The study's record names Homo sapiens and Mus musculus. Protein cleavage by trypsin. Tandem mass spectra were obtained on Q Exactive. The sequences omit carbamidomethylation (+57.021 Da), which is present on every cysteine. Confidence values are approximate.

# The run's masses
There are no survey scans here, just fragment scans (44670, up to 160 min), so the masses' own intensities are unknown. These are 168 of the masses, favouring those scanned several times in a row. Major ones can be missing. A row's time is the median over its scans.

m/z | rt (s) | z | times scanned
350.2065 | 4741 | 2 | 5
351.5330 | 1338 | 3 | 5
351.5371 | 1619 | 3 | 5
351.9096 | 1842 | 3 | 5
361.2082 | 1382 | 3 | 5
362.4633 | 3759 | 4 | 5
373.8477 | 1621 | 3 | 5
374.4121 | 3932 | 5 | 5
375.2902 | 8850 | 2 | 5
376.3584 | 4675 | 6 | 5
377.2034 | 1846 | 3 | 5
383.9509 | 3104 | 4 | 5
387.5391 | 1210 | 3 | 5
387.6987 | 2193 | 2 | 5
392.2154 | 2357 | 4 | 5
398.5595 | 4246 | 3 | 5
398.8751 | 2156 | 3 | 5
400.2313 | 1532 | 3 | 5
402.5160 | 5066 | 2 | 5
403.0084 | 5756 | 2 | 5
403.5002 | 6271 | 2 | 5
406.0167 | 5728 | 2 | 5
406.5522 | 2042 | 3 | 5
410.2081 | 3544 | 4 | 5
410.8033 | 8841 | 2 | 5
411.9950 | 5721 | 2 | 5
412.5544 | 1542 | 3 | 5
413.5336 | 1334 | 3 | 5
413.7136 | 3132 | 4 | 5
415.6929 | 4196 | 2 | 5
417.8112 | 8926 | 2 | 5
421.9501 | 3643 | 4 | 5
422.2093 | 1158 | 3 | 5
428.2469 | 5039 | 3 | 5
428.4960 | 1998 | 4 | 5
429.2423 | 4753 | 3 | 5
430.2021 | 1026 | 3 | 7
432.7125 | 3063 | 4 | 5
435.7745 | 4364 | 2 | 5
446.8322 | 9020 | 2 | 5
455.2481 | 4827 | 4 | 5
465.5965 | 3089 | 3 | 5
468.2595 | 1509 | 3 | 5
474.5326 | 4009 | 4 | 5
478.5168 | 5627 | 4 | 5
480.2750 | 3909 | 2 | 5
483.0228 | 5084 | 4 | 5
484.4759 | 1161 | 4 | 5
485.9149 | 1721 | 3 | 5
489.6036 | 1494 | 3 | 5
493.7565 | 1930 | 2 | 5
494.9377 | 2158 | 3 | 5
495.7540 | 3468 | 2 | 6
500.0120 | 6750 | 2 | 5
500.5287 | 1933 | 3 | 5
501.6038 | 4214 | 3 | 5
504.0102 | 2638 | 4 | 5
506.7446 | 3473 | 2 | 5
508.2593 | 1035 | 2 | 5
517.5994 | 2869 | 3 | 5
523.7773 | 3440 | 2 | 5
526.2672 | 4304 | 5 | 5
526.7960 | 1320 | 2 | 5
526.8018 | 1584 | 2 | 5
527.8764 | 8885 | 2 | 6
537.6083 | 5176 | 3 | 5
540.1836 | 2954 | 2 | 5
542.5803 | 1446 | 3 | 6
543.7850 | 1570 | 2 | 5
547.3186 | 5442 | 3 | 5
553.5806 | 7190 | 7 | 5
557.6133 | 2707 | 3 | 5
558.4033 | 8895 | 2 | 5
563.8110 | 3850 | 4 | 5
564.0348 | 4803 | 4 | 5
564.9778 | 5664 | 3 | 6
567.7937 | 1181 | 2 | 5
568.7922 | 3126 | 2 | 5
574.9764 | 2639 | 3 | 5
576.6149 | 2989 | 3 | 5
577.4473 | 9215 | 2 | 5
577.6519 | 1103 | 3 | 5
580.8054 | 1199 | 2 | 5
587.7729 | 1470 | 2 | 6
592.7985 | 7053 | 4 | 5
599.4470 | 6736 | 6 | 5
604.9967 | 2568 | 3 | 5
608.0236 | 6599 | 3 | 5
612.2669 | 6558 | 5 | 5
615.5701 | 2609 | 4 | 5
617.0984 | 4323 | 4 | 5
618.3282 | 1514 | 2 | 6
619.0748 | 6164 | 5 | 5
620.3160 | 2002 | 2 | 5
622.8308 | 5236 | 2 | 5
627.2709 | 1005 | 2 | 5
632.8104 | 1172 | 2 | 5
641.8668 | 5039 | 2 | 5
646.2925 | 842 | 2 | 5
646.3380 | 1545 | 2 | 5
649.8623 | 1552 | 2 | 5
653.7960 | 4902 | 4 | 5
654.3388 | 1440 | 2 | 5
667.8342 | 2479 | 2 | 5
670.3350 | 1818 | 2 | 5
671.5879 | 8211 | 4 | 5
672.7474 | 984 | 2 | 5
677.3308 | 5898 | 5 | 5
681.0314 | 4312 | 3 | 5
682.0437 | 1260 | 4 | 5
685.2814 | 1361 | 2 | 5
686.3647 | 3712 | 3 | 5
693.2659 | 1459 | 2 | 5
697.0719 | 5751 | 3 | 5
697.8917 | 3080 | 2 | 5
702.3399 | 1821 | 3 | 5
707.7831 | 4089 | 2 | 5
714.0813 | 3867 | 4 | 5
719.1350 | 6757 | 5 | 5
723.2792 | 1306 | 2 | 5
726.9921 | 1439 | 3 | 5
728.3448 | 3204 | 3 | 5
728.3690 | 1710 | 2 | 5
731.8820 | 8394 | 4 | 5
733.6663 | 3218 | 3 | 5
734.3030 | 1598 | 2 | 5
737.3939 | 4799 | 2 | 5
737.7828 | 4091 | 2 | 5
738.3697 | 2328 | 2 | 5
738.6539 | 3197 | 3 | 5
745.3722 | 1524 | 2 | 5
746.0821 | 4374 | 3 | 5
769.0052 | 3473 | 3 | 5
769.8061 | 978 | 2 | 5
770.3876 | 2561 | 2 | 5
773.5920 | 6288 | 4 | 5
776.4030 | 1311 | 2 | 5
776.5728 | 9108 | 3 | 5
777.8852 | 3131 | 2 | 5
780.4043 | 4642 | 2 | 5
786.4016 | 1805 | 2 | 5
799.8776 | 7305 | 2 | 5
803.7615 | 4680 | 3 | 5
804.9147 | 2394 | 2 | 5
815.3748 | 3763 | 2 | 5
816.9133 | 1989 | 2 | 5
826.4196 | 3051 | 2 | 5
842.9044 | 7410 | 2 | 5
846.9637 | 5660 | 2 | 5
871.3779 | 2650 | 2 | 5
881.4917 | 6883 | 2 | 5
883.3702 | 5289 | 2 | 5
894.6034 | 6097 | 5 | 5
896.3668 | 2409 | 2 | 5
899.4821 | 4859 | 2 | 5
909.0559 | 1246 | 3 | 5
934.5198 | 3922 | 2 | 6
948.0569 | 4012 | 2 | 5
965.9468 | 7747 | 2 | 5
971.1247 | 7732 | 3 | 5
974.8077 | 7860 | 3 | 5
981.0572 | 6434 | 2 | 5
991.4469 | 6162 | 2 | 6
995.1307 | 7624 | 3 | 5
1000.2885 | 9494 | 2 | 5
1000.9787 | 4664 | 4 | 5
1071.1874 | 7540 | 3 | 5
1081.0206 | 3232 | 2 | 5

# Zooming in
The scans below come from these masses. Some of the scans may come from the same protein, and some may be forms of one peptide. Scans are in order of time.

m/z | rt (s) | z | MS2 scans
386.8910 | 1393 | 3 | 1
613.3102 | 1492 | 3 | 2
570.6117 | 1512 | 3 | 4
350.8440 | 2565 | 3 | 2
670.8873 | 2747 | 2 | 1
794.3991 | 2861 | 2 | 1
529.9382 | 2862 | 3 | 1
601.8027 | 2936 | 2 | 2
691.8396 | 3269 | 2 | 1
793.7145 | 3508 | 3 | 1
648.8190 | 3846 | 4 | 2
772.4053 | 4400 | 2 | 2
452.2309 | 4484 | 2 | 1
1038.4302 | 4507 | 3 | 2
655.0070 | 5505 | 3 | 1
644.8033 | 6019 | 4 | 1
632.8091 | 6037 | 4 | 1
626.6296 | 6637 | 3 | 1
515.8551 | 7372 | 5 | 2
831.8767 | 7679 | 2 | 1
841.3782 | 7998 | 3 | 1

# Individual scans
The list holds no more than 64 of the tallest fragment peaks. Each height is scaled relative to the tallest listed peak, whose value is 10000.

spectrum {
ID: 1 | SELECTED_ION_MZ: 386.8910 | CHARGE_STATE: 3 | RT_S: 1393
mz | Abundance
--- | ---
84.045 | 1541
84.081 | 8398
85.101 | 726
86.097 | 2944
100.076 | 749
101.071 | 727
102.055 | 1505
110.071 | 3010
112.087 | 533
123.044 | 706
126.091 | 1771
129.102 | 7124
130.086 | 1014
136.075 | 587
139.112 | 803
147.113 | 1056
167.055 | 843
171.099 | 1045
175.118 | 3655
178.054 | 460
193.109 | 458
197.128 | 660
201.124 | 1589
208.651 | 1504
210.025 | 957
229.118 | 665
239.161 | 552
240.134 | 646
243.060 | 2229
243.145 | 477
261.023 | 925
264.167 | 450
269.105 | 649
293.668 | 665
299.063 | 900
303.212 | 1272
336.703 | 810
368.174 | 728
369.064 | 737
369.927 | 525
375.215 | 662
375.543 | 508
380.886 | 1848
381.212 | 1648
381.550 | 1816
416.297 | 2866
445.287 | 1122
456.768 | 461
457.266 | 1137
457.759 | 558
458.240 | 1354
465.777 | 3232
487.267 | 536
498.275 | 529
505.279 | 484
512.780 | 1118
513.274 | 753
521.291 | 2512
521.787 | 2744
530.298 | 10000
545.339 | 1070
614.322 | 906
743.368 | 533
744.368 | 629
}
Match: VERQTELKR - 99%
Source protein: Polyadenylate-binding protein 1 (PABPC1, P11940) (or a close relative)
Assignments:
mz,ion
84.045,imm E-H2O
84.081,imm K-NH3
86.097,imm L/I
101.071,imm Q
102.055,imm E
112.087,imm R-NH3
175.118,y1
201.124,a2
208.651,y3(2+)
229.118,b2
264.167,y4-H2O(2+)
303.212,y2
380.886,p-H2O(3+)
381.212,p-NH3(3+)
416.297,y3
456.768,y7-H2O(2+)
457.266,y7-NH3(2+)
465.777,y7(2+)
513.274,b4
521.291,y8-H2O(2+)
521.787,y8-NH3(2+)
530.298,y8(2+)
545.339,y4
614.322,b5
743.368,b6

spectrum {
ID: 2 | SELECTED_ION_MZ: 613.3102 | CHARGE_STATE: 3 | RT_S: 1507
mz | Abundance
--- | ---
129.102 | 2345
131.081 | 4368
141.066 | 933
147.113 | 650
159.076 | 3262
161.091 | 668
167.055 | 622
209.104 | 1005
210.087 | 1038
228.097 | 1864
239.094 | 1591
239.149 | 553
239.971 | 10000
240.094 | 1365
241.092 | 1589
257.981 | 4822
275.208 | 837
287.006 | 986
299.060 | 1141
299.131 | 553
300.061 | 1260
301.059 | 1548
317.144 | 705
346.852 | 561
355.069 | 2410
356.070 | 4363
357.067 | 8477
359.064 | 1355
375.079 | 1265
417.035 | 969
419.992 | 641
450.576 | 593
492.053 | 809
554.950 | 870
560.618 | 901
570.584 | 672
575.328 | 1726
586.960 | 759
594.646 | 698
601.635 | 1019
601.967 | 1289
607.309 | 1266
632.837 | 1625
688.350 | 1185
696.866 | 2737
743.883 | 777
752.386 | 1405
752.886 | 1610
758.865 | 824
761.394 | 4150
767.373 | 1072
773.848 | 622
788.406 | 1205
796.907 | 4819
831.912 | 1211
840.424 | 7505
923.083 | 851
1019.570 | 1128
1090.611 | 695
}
Match: GTSAEQDNRFSNKQKK - 99%
Source protein: Serine/arginine repetitive matrix protein 1 (SRRM1, Q8IYB3)
Assignments:
mz,ion
129.102,y1-H2O
131.081,a2
141.066,b2-H2O
147.113,y1
159.076,b2
228.097,b3-H2O
275.208,y2
299.131,b4-H2O
317.144,b4
560.618,y14(3+)
575.328,y9(2+)
607.309,p-H2O(3+)
632.837,y10(2+)
688.350,y11-NH3(2+)
696.866,y11(2+)
752.386,y12-H2O(2+)
752.886,y12-NH3(2+)
761.394,y12(2+)
773.848,b14-NH3(2+)
788.406,y13-NH3(2+)
796.907,y13(2+)
831.912,y14-NH3(2+)
840.424,y14(2+)

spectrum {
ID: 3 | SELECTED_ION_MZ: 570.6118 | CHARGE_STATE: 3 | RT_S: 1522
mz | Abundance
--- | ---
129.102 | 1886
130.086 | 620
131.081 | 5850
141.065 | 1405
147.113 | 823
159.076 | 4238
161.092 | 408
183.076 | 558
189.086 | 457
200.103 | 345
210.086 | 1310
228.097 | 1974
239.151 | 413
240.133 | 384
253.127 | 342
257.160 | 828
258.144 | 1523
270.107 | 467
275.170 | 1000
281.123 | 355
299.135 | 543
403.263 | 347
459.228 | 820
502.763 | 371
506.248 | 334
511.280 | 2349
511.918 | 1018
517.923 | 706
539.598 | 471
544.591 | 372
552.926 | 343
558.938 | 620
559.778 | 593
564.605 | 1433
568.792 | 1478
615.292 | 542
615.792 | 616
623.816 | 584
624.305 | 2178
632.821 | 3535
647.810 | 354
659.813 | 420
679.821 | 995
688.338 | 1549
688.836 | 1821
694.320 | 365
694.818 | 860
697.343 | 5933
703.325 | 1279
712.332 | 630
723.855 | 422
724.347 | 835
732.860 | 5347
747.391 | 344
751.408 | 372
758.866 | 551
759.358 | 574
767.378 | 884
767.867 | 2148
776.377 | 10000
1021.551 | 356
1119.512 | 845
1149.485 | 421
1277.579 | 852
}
Compared with scan 2, this peptide measures about 128.10 Da lighter. Shared peaks include scan 2's b2 and y1. Shifted by that mass, divided by the ion's charge: scan 2's y9(2+) to 511.280 (y8(2+) here), y10(2+) to 568.792 (y9(2+) here), y11(2+) to 632.821 (y10(2+) here), y12(2+) to 697.343 (y11(2+) here), y13(2+) to 732.860 (y12(2+) here).
Match: GTSAEQDNRFSNKQK - 99%
Source protein: Serine/arginine repetitive matrix protein 1 (SRRM1, Q8IYB3)
Assignments:
mz,ion
129.102,y1-H2O
130.086,y1-NH3
131.081,a2
141.065,b2-H2O
147.113,y1
159.076,b2
161.092,int. TS-CO
189.086,int. TS
228.097,b3-H2O
257.160,y2-H2O
258.144,y2-NH3
275.170,y2
299.135,b4-H2O
403.263,y3
502.763,y8-NH3(2+)
511.280,y8(2+)
517.923,y13(3+)
564.605,p-H2O(3+)
568.792,y9(2+)
623.816,y10-H2O(2+)
624.305,y10-NH3(2+)
632.821,y10(2+)
688.338,y11-H2O(2+)
688.836,y11-NH3(2+)
697.343,y11(2+)
723.855,y12-H2O(2+)
724.347,y12-NH3(2+)
732.860,y12(2+)
751.408,y6
767.378,y13-H2O(2+)
767.867,y13-NH3(2+)
776.377,y13(2+)
1021.551,y8

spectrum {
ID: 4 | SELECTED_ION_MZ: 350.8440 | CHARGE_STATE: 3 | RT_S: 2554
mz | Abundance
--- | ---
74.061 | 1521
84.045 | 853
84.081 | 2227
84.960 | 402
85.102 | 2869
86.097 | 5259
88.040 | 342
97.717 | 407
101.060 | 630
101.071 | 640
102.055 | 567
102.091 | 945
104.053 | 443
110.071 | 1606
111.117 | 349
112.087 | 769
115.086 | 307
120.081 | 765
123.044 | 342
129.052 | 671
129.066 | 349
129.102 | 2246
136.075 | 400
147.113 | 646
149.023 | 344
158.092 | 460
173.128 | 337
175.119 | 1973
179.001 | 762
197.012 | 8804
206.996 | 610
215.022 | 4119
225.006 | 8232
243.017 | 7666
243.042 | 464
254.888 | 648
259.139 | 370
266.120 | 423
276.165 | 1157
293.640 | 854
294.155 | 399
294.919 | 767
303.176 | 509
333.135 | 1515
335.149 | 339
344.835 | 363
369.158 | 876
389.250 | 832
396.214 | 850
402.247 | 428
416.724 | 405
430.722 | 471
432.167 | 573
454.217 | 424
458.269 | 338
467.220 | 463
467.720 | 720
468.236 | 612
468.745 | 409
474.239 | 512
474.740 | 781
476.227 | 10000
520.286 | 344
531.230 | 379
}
Match: VCRDMITR - 99%
Source protein: Polyadenylate-binding protein 1 (PABPC1, P11940) (or a close relative)
Assignments:
mz,ion
74.061,imm T
86.097,imm L/I
88.040,imm D
104.053,imm M
112.087,imm R-NH3
158.092,y1-NH3
175.119,y1
259.139,y2-NH3
266.120,b4(2+)
276.165,y2
344.835,p-H2O(3+)
389.250,y3
396.214,y6(2+)
432.167,int. CRD
467.220,y7-H2O(2+)
467.720,y7-NH3(2+)
476.227,y7(2+)
520.286,y4
531.230,b4

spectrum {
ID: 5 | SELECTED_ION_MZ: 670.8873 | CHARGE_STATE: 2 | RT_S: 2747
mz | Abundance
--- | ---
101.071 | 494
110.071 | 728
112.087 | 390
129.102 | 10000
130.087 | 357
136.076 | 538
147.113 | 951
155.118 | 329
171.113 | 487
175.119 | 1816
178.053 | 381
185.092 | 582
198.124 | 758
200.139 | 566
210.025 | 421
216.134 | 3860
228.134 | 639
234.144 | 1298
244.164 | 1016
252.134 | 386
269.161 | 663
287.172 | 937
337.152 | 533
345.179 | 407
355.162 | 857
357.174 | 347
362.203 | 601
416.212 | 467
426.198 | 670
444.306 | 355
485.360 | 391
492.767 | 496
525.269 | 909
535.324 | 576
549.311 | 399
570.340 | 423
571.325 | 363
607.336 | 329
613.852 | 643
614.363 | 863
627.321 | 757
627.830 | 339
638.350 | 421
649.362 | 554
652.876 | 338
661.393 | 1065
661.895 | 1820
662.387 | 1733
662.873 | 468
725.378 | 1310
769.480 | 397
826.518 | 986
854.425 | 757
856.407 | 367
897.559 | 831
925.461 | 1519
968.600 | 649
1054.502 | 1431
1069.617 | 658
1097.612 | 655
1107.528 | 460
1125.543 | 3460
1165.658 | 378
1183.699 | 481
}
Match: [Acetyl]-AASTAAGKQRIPK - 99%
Source protein: Crooked neck-like protein 1 (CRNKL1, Q9BZJ0)
Assignments:
mz,ion
101.071,imm Q
112.087,imm R-NH3
129.102,y1-H2O
130.087,y1-NH3
147.113,y1
185.092,b2
244.164,y2
355.162,b4-H2O
426.198,b5-H2O
492.767,b10(2+)
535.324,y10(2+)
549.311,b11(2+)
570.340,y11-NH3(2+)
614.363,y12(2+)
826.518,y7
897.559,y8
968.600,y9
1069.617,a11
1097.612,b11
Apparently also in the isolation window: SKAEAESLYQSK (2+, m/z 670.84): b2 216.134, y2 234.144, b3 287.172, y3 362.203, b4 416.212, y4 525.269, y5 638.350, y6 725.378, y7 854.425, y8 925.461, y9 1054.502, b10 1107.528, y10 1125.543

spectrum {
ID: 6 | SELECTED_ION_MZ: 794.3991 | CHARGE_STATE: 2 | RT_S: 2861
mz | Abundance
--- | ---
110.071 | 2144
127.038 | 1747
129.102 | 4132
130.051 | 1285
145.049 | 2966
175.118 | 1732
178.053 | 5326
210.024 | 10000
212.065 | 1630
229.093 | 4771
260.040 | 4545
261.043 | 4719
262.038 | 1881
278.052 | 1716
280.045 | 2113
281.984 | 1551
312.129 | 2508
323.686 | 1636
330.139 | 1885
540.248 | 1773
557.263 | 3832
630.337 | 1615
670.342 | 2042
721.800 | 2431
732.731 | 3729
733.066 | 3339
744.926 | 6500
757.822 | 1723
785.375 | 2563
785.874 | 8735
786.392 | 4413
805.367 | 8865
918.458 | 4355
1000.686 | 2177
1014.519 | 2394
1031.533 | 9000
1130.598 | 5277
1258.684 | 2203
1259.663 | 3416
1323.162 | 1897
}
Match: NNTQVLINCRNNK - 90%
Source protein: Small nuclear ribonucleoprotein Sm D2 (SNRPD2, P62316)
Assignments:
mz,ion
129.102,y1-H2O
212.065,b2-NH3
229.093,b2
312.129,b3-H2O
330.139,b3
557.263,b5
670.342,b6
785.874,p-NH3(2+)
805.367,y6
918.458,y7
1014.519,y8-NH3
1031.533,y8
1130.598,y9

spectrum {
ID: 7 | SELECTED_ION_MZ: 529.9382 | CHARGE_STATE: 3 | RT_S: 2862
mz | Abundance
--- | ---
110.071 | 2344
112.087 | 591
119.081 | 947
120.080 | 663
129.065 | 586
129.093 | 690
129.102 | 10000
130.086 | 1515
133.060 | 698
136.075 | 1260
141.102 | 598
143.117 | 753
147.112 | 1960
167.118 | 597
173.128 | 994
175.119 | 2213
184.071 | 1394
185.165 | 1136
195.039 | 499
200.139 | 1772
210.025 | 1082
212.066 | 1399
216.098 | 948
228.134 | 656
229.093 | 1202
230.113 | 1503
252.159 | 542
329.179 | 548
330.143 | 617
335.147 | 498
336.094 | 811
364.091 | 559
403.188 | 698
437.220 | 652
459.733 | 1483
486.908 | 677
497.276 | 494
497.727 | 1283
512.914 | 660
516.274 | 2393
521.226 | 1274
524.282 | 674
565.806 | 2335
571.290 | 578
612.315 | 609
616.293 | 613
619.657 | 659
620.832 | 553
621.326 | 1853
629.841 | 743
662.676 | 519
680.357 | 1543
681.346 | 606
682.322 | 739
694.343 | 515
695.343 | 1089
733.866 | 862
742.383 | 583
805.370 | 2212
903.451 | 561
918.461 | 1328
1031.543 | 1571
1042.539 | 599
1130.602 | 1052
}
Same neutral mass as scan 6, in a different charge state and at about the same time. Recurring here: that scan's b2, b3, y6, y7, y8 and y9.
Match: NNTQVLINCRNNK - 99%
Source protein: Small nuclear ribonucleoprotein Sm D2 (SNRPD2, P62316)
Assignments:
mz,ion
112.087,imm R-NH3
129.102,y1-H2O
130.086,y1-NH3
147.112,y1
212.066,b2-NH3
229.093,b2
329.179,int. TQV
330.143,b3
403.188,y6(2+)
459.733,y7(2+)
516.274,y8(2+)
565.806,y9(2+)
621.326,y10-NH3(2+)
629.841,y10(2+)
680.357,y11(2+)
805.370,y6
918.461,y7
1031.543,y8
1130.602,y9

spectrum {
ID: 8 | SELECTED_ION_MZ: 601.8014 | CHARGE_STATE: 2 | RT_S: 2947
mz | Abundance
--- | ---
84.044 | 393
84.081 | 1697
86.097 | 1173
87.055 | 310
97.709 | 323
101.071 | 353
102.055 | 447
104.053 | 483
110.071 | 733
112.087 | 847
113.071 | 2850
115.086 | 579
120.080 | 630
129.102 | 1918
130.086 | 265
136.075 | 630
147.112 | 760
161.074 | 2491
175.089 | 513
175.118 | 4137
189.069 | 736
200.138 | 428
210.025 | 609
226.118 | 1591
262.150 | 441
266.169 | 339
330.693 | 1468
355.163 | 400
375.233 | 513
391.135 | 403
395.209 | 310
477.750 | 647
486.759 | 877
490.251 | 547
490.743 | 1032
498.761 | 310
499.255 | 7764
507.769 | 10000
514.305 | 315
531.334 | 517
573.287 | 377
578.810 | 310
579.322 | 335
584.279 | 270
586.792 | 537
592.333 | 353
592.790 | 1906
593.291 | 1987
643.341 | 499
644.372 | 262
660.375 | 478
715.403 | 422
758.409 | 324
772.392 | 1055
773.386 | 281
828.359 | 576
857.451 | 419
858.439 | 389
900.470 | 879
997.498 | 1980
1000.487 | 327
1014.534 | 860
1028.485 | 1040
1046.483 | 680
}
Match: GMPQEERLSR - 99%
Source protein: Spliceosome RNA helicase DDX39B (DDX39B, Q13838)
Assignments:
mz,ion
84.044,imm E-H2O
86.097,imm L/I
101.071,imm Q
102.055,imm E
104.053,imm M
112.087,imm R-NH3
161.074,a2
175.118,y1
189.069,b2
226.118,int. PQ
262.150,y2
330.693,y5(2+)
375.233,y3
395.209,y6(2+)
498.761,y8-H2O(2+)
499.255,y8-NH3(2+)
507.769,y8(2+)
514.305,y4-NH3
531.334,y4
573.287,y9(2+)
592.790,p-H2O(2+)
593.291,p-NH3(2+)
660.375,y5
772.392,y6-NH3
828.359,b7
997.498,y8-NH3
1000.487,a9
1014.534,y8
1028.485,b9

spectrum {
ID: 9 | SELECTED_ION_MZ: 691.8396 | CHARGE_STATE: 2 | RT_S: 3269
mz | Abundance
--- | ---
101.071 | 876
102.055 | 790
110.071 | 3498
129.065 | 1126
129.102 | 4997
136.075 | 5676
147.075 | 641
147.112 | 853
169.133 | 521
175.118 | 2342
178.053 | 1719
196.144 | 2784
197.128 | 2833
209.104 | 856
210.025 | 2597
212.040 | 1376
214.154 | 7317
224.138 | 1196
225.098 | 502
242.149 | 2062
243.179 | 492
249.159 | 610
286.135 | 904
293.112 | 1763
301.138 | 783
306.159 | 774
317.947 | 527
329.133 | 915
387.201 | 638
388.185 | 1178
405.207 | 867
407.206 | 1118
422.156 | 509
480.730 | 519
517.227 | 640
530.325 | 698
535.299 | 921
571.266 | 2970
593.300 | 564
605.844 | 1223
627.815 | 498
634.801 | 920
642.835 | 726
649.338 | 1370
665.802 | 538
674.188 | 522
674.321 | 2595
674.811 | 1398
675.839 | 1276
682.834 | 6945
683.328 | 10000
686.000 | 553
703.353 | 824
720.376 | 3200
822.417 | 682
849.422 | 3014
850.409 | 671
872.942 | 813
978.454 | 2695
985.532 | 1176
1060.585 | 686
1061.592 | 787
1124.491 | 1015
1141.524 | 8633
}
Match: QIYEEANKTMR - 99%
Source protein: Crooked neck-like protein 1 (CRNKL1, Q9BZJ0)
Assignments:
mz,ion
101.071,a1
102.055,imm E
136.075,imm Y
175.118,y1
214.154,a2
224.138,b2-H2O
242.149,b2
293.112,int. YE
306.159,y2
387.201,b3-H2O
388.185,b3-NH3
405.207,b3
407.206,y3
422.156,int. YEE
480.730,y8-H2O(2+)
517.227,b4-NH3
535.299,y4
571.266,y9(2+)
627.815,y10(2+)
649.338,y5
682.834,p-H2O(2+)
683.328,p-NH3(2+)
703.353,y6-NH3
720.376,y6
849.422,y7
978.454,y8
1124.491,y9-NH3
1141.524,y9

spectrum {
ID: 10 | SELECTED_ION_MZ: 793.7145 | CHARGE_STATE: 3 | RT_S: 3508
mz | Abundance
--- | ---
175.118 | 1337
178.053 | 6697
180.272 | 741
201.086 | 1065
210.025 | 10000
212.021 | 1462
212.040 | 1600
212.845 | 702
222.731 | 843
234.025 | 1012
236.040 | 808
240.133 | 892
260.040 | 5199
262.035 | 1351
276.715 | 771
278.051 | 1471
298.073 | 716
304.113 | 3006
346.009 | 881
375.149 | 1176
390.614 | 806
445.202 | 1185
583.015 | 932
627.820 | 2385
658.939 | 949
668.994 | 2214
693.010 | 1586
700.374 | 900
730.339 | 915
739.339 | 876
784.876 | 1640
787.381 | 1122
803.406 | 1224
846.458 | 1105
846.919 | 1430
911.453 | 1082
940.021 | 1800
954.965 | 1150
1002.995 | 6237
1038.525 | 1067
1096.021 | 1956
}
Match: STDAPSQSTGDRKTGSVGSWGAAR - 90%
Source protein: Trinucleotide repeat-containing gene 6B protein (TNRC6B, Q9UPQ9)
Assignments:
mz,ion
175.118,y1
304.113,b3
375.149,b4
803.406,y8
846.919,y17(2+)
1002.995,y20(2+)
1096.021,y22(2+)

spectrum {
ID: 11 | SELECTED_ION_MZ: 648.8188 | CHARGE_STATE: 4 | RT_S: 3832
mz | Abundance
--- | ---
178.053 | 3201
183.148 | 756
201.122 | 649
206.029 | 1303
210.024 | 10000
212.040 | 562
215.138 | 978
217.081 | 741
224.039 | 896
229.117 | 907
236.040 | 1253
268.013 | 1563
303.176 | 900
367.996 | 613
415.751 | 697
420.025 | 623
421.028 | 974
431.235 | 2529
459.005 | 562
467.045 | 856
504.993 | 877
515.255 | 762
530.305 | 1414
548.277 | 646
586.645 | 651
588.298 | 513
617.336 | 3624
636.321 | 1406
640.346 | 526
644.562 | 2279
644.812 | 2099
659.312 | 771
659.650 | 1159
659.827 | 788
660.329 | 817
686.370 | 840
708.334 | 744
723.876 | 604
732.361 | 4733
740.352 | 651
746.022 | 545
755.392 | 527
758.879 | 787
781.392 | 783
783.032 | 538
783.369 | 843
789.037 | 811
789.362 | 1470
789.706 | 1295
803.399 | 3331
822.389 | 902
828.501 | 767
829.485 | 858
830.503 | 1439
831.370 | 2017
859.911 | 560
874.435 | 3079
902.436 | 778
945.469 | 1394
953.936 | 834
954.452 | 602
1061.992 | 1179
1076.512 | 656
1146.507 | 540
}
Match: KVELSESEEDKGGKMAAADSVQQR - 99%
Source protein: Serine/arginine repetitive matrix protein 1 (SRRM1, Q8IYB3)
Assignments:
mz,ion
201.122,int. LS
217.081,int. SE
229.117,int. VE
303.176,y2
431.235,y3
530.305,y4
617.336,y5
644.562,p-NH3(4+)
644.812,p-NH3(4+)+i
659.312,b19(3+)
659.650,b19(3+)+i
659.827,y13(2+)
660.329,y13(2+)+i
686.370,b6
708.334,y20(3+)
723.876,y14(2+)
732.361,y6
746.022,y21(3+)
755.392,b7-H2O
758.879,b14(2+)
781.392,y15(2+)
789.037,y22(3+)
803.399,y7
859.911,b16(2+)
874.435,y8
902.436,b8
945.469,y9
953.936,y18(2+)
1061.992,y20(2+)
1076.512,y10
1146.507,b10

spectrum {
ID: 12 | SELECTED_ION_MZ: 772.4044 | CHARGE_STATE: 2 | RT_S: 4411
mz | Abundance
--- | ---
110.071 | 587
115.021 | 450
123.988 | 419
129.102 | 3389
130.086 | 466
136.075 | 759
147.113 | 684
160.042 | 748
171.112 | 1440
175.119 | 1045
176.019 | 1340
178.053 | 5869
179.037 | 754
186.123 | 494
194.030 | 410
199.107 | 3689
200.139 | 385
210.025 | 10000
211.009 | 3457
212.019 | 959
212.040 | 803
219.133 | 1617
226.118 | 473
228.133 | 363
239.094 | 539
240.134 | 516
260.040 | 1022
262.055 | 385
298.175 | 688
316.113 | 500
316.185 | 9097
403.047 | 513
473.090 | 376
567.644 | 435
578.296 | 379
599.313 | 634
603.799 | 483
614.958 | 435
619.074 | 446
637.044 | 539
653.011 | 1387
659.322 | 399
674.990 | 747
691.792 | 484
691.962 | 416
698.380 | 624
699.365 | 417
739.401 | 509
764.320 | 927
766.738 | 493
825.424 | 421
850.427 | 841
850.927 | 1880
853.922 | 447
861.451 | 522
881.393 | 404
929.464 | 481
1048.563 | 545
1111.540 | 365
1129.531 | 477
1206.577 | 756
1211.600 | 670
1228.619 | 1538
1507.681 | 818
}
Match: EAAQKAVN[Deamidated]SATGVPTV - 70% / other - 30%
Source protein: Polyadenylate-binding protein 1 (PABPC1, P11940), if the peptide is right
Assignments:
mz,ion
219.133,y2
298.175,y3-H2O
316.185,y3
599.313,b6
698.380,b7
699.365,y15-NH3(2+)
1111.540,b12-H2O
1228.619,b13

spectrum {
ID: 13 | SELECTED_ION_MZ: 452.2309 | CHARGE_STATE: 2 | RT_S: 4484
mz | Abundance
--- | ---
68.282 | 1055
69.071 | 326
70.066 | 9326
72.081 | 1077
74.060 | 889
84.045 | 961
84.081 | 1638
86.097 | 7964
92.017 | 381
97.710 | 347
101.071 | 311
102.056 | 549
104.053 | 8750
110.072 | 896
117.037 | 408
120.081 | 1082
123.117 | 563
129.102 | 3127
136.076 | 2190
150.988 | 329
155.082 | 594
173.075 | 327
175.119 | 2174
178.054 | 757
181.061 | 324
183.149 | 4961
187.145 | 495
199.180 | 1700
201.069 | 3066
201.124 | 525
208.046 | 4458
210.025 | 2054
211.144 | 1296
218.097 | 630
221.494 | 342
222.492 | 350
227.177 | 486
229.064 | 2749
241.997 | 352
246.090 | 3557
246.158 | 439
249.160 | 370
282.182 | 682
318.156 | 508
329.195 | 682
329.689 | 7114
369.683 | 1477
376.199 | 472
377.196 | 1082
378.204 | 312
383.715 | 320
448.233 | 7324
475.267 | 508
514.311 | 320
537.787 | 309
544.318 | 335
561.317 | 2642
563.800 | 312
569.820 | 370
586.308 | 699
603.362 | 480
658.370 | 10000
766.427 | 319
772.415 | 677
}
Match: MNPIAMAR - 99%
Source protein: Protein FAM133B (FAM133B, Q5BKY9) (or a close relative)
Assignments:
mz,ion
70.066,imm P
86.097,imm L/I
104.053,imm M
175.119,y1
183.149,int. PI-CO
211.144,int. PI
218.097,a2
229.064,b2-NH3
246.090,b2
246.158,y2
282.182,int. PIA
329.689,y6(2+)
377.196,y3
448.233,y4
561.317,y5
658.370,y6
772.415,y7

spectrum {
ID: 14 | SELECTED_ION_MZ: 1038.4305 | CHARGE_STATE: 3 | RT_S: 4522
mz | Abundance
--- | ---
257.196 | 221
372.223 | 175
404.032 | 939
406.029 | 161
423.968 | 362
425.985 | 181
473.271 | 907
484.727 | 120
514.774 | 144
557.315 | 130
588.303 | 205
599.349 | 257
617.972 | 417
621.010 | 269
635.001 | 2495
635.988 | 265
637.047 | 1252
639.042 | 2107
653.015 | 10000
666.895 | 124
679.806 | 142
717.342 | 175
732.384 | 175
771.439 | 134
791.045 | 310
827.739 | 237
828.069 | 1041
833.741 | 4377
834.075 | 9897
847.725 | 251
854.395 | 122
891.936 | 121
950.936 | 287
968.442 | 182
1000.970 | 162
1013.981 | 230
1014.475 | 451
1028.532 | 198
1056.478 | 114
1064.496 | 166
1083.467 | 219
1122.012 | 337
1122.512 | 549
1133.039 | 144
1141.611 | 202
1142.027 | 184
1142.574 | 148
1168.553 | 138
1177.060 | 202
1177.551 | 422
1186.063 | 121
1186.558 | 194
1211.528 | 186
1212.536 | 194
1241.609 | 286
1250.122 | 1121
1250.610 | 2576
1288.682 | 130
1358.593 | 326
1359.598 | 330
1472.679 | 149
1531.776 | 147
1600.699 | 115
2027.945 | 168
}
Match: not identified

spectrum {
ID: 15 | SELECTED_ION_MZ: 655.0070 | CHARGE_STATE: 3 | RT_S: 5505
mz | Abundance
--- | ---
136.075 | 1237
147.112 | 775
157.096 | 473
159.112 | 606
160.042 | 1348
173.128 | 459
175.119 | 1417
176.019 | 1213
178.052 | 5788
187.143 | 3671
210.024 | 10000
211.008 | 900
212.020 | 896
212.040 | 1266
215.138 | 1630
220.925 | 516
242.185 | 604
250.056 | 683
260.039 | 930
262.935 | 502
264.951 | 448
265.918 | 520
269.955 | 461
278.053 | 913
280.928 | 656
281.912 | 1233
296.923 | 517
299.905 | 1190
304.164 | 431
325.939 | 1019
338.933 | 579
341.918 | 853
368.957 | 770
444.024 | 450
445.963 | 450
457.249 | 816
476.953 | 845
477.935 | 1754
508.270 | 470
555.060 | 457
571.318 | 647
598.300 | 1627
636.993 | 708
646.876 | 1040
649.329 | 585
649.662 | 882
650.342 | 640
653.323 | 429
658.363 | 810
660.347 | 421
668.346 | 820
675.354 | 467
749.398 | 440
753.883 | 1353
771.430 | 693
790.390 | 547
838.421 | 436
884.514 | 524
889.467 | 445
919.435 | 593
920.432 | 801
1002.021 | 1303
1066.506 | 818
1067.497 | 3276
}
Match: GKRDNRVAYMNPIAMAR - 90%
Source protein: Protein FAM133B (FAM133B, Q5BKY9) (or a close relative)
Assignments:
mz,ion
136.075,imm Y
175.119,y1
457.249,b4
649.329,p-NH3(3+)
649.662,p-NH3(3+)+i
653.323,b11(2+)
658.363,y6
749.398,b13-H2O(2+)
753.883,y13(2+)
889.467,y15(2+)
1066.506,y9

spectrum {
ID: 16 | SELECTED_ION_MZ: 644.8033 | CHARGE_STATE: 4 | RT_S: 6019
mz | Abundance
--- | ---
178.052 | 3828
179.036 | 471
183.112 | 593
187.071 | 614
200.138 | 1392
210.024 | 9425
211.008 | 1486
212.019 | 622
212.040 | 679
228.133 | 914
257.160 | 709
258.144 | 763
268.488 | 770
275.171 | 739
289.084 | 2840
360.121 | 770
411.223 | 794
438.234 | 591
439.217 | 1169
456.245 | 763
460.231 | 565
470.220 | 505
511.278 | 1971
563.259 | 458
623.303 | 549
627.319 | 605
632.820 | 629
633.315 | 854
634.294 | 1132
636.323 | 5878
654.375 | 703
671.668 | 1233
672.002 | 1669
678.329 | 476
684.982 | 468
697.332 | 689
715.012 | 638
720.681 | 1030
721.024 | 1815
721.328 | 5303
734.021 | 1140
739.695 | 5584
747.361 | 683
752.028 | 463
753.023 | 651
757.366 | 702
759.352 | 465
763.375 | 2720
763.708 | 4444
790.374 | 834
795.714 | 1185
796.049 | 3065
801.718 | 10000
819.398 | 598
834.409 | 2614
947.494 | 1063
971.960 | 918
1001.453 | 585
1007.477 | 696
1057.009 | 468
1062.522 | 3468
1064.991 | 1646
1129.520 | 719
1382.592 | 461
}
Against scan 3, the neutral mass is about 866.37 Da heavier. The peaks in common include scan 3's y2, y8(2+) and y10(2+).
Match: [Acetyl]-MDAGFFRGTSAEQDNRFSNKQK - 90%
Source protein: Serine/arginine repetitive matrix protein 1 (SRRM1, Q8IYB3)
Assignments:
mz,ion
257.160,y2-H2O
258.144,y2-NH3
275.171,y2
289.084,b2
360.121,b3
511.278,y8(2+)
632.820,y10(2+)
671.668,y17(3+)
672.002,y17(3+)+i
720.681,y18(3+)
739.695,y19(3+)
763.375,y20(3+)
763.708,y20(3+)+i
801.718,y21(3+)

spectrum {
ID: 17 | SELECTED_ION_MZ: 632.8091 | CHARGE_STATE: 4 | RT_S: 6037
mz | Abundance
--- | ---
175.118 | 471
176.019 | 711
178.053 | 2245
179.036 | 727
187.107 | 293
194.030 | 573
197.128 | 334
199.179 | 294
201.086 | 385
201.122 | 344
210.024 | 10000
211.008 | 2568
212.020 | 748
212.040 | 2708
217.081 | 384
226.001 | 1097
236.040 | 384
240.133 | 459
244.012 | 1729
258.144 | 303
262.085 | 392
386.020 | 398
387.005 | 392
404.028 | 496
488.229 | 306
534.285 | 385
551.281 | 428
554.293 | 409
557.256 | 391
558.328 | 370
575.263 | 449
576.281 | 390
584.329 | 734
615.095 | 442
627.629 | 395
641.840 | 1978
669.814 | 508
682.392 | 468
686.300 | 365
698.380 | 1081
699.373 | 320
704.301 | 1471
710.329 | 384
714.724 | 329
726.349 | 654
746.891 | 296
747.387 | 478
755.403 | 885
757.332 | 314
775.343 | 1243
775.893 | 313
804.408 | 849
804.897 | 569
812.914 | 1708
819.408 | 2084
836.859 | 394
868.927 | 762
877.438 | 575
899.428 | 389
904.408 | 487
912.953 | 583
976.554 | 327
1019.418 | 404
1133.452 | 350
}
Match: KETESEAEDNLDDLEKHLREK - 99%
Source protein: Serine/arginine repetitive matrix protein 1 (SRRM1, Q8IYB3)
Assignments:
mz,ion
240.133,b2-H2O
258.144,b2
488.229,b4
557.256,b5-H2O
575.263,b5
584.329,y9(2+)
641.840,y10(2+)
682.392,y5
686.300,b6-H2O
698.380,y11(2+)
704.301,b6
746.891,y12-NH3(2+)
747.387,y12-NH3(2+)+i
755.403,y12(2+)
757.332,b7-H2O
775.343,b7
804.408,y13-NH3(2+)
812.914,y13(2+)
868.927,y14-NH3(2+)
877.438,y14(2+)
912.953,y15(2+)
1019.418,b9
1133.452,b10

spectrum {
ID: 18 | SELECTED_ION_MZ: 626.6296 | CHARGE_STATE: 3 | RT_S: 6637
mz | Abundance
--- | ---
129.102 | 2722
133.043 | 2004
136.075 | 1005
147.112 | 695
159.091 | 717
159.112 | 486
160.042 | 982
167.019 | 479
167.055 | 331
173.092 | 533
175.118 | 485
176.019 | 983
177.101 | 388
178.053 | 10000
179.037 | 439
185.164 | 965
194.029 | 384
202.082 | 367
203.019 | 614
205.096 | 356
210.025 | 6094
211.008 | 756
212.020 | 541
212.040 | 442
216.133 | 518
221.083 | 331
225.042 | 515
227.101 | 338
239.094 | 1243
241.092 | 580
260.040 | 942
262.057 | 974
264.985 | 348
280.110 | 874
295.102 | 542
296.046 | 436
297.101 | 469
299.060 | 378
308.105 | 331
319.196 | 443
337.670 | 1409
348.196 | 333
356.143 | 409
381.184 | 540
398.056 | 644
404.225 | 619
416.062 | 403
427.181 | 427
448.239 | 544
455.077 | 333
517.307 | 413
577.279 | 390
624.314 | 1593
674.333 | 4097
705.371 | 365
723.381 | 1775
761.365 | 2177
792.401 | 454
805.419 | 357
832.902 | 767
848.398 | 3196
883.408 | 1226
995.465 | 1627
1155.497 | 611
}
Match: SKGFGFVCFSSPEEATK - 99%
Source protein: Polyadenylate-binding protein 1 (PABPC1, P11940) (or a close relative)
Assignments:
mz,ion
129.102,y1-H2O
133.043,imm C(cam)
147.112,y1
216.133,b2
319.196,y3
337.670,y6(2+)
356.143,int. PEE
381.184,y7(2+)
427.181,int. PEEA
448.239,y4
577.279,y5
624.314,b6
674.333,y6
705.371,b7-H2O
723.381,b7
761.365,y7
848.398,y8
883.408,b8
995.465,y9
1155.497,y10

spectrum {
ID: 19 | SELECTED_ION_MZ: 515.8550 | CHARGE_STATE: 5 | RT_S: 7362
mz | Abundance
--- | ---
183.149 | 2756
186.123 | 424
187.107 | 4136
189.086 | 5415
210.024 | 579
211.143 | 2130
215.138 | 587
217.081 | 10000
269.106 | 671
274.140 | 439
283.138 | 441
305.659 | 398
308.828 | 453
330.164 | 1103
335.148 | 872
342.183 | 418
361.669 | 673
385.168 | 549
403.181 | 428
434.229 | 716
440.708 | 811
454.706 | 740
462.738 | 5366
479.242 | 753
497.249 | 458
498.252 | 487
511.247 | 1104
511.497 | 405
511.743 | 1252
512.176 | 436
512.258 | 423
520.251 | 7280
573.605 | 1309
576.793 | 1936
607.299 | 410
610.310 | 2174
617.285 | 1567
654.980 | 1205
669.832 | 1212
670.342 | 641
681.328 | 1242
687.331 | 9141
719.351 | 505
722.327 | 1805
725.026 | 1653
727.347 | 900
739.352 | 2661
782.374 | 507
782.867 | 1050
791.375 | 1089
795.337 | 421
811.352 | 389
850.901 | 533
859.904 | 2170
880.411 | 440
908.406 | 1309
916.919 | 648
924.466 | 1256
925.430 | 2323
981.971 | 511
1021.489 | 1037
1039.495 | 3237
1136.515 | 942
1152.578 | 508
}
Match: not identified

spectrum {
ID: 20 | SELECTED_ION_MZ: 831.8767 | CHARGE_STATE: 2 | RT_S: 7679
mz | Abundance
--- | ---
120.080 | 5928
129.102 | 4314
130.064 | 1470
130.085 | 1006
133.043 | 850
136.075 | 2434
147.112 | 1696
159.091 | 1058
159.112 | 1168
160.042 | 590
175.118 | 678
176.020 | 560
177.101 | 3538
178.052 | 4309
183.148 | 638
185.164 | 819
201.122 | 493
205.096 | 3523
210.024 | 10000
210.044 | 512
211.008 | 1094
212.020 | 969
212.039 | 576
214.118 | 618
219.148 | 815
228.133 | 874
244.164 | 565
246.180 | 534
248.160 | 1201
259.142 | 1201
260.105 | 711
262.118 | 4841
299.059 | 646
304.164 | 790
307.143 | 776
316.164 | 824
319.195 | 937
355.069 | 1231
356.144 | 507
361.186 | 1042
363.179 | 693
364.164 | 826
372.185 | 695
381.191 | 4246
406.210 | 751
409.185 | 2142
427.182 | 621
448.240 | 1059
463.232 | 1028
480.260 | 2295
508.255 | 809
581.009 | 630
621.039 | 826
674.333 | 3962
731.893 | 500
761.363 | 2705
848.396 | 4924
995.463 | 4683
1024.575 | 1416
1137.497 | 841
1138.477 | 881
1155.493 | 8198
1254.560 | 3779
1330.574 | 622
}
Compared with scan 18, the neutral mass is about 215.13 Da lighter. The peaks in common include scan 18's y3, y4, y6, y7, y7(2+), y8, y9 and y10. Moved by the same mass: scan 18's b6 to 409.185 (b4 here), b7 to 508.255 (b5 here).
Match: GFGFVCFSSPEEATK - 99%
Source protein: Polyadenylate-binding protein 1 (PABPC1, P11940) (or a close relative)
Assignments:
mz,ion
120.080,imm F
129.102,y1-H2O
130.085,y1-NH3
133.043,imm C(cam)
147.112,y1
177.101,a2
205.096,b2
248.160,y2
260.105,int. VC
262.118,b3
304.164,int. GFV
319.195,y3
356.144,int. PEE
372.185,y7-H2O(2+)
381.191,y7(2+)
409.185,b4
427.182,int. PEEA
448.240,y4
480.260,a5
508.255,b5
674.333,y6
761.363,y7
848.396,y8
995.463,y9
1138.477,y10-NH3
1155.493,y10
1254.560,y11

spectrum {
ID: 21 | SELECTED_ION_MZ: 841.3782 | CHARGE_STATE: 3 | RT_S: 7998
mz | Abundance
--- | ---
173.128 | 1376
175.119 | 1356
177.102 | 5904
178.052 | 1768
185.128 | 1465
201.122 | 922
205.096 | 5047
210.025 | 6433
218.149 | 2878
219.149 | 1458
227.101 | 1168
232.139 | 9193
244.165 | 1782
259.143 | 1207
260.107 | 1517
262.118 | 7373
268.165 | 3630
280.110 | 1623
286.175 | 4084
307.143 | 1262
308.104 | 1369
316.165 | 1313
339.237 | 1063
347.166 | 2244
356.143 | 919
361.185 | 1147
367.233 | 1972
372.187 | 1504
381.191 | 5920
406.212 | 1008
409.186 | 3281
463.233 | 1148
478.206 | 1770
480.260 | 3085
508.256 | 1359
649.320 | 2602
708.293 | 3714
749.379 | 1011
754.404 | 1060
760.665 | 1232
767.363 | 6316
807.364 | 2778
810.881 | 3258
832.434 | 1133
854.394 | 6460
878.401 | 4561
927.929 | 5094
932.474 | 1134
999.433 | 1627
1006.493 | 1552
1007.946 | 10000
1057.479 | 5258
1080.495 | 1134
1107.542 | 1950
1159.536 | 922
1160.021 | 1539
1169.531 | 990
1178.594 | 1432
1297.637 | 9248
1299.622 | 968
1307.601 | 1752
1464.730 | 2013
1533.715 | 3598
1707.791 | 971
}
Against scan 20, this peptide measures about 859.37 Da heavier. The peaks in common include scan 20's b2, b3, b4 and b5. Shifted by that mass, divided by the ion's charge: that scan's y1 to 1006.493 (y9 here), y2 to 1107.542 (y10 here), y6 to 1533.715 (y14 here), y7(2+) to 810.881 (y15(2+) here), y8 to 1707.791 (y16 here).
Match: GFGFVCFSSPEEATKAVTEMN[Deamidated]GR - 99%
Source protein: Polyadenylate-binding protein 1 (PABPC1, P11940) (or a close relative)
Assignments:
mz,ion
173.128,int. VT-CO
175.119,y1
177.102,a2
201.122,int. VT
205.096,b2
227.101,int. PE
232.139,y2
260.107,int. VC
262.118,b3
280.110,int. CF-CO
308.104,int. CF
347.166,y3
356.143,int. PEE
381.191,a4
409.186,b4
478.206,y4
480.260,a5
508.256,b5
708.293,y6
767.363,y14(2+)
807.364,y7
810.881,y15(2+)
854.394,y16(2+)
878.401,y8
927.929,y17(2+)
999.433,y18-NH3(2+)
1006.493,y9
1007.946,y18(2+)
1057.479,y19(2+)
1107.542,y10
1533.715,y14
1707.791,y16

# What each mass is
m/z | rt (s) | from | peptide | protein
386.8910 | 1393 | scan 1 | VERQTELKR | PABPC1 (or a close relative)
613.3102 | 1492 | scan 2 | GTSAEQDNRFSNKQKK | SRRM1
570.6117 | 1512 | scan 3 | GTSAEQDNRFSNKQK | SRRM1
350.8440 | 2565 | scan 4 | VCRDMITR | PABPC1 (or a close relative)
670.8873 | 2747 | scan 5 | [Acetyl]-AASTAAGKQRIPK | CRNKL1
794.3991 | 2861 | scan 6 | NNTQVLINCRNNK | SNRPD2
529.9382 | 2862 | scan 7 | NNTQVLINCRNNK | SNRPD2
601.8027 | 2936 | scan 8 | GMPQEERLSR | DDX39B
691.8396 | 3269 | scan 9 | QIYEEANKTMR | CRNKL1
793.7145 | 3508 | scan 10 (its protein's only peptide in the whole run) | STDAPSQSTGDRKTGSVGSWGAAR | TNRC6B (rests on one peptide)
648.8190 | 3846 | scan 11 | KVELSESEEDKGGKMAAADSVQQR | SRRM1
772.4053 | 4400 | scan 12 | EAAQKAVN[Deamidated]SATGVPTV (uncertain) | PABPC1, if the peptide is right
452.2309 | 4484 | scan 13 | MNPIAMAR | FAM133B (or a close relative)
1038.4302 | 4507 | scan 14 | unknown | -
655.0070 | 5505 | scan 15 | GKRDNRVAYMNPIAMAR | FAM133B (or a close relative)
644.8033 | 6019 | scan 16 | [Acetyl]-MDAGFFRGTSAEQDNRFSNKQK | SRRM1
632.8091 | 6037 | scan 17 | KETESEAEDNLDDLEKHLREK | SRRM1
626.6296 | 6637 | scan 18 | SKGFGFVCFSSPEEATK | PABPC1 (or a close relative)
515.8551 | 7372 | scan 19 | unknown | -
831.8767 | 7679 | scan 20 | GFGFVCFSSPEEATK | PABPC1 (or a close relative)
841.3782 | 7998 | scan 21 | GFGFVCFSSPEEATKAVTEMN[Deamidated]GR | PABPC1 (or a close relative)

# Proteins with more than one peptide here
- Scans 1, 4, 18, 20 and 21: 5 peptides of Polyadenylate-binding protein 1 (PABPC1, P11940). These scans cover residues 42-49, 270-278 and 332-356 of its 636 residues. Each could also come from a close relative. Scan 12 may belong here too.
- Scans 2, 3, 11, 16 and 17: 5 peptides of Serine/arginine repetitive matrix protein 1 (SRRM1, Q8IYB3). These scans cover residues 1-23, 459-482 and 870-890 of its 904 residues.
- Scans 5 and 9: 2 peptides of Crooked neck-like protein 1 (CRNKL1, Q9BZJ0). These scans cover residues 163-175 and 733-743 of its 848 residues.
- Scans 13 and 15: 2 peptides of Protein FAM133B (FAM133B, Q5BKY9). These scans cover residues 2-18 of its 247 residues. Each could also come from a close relative.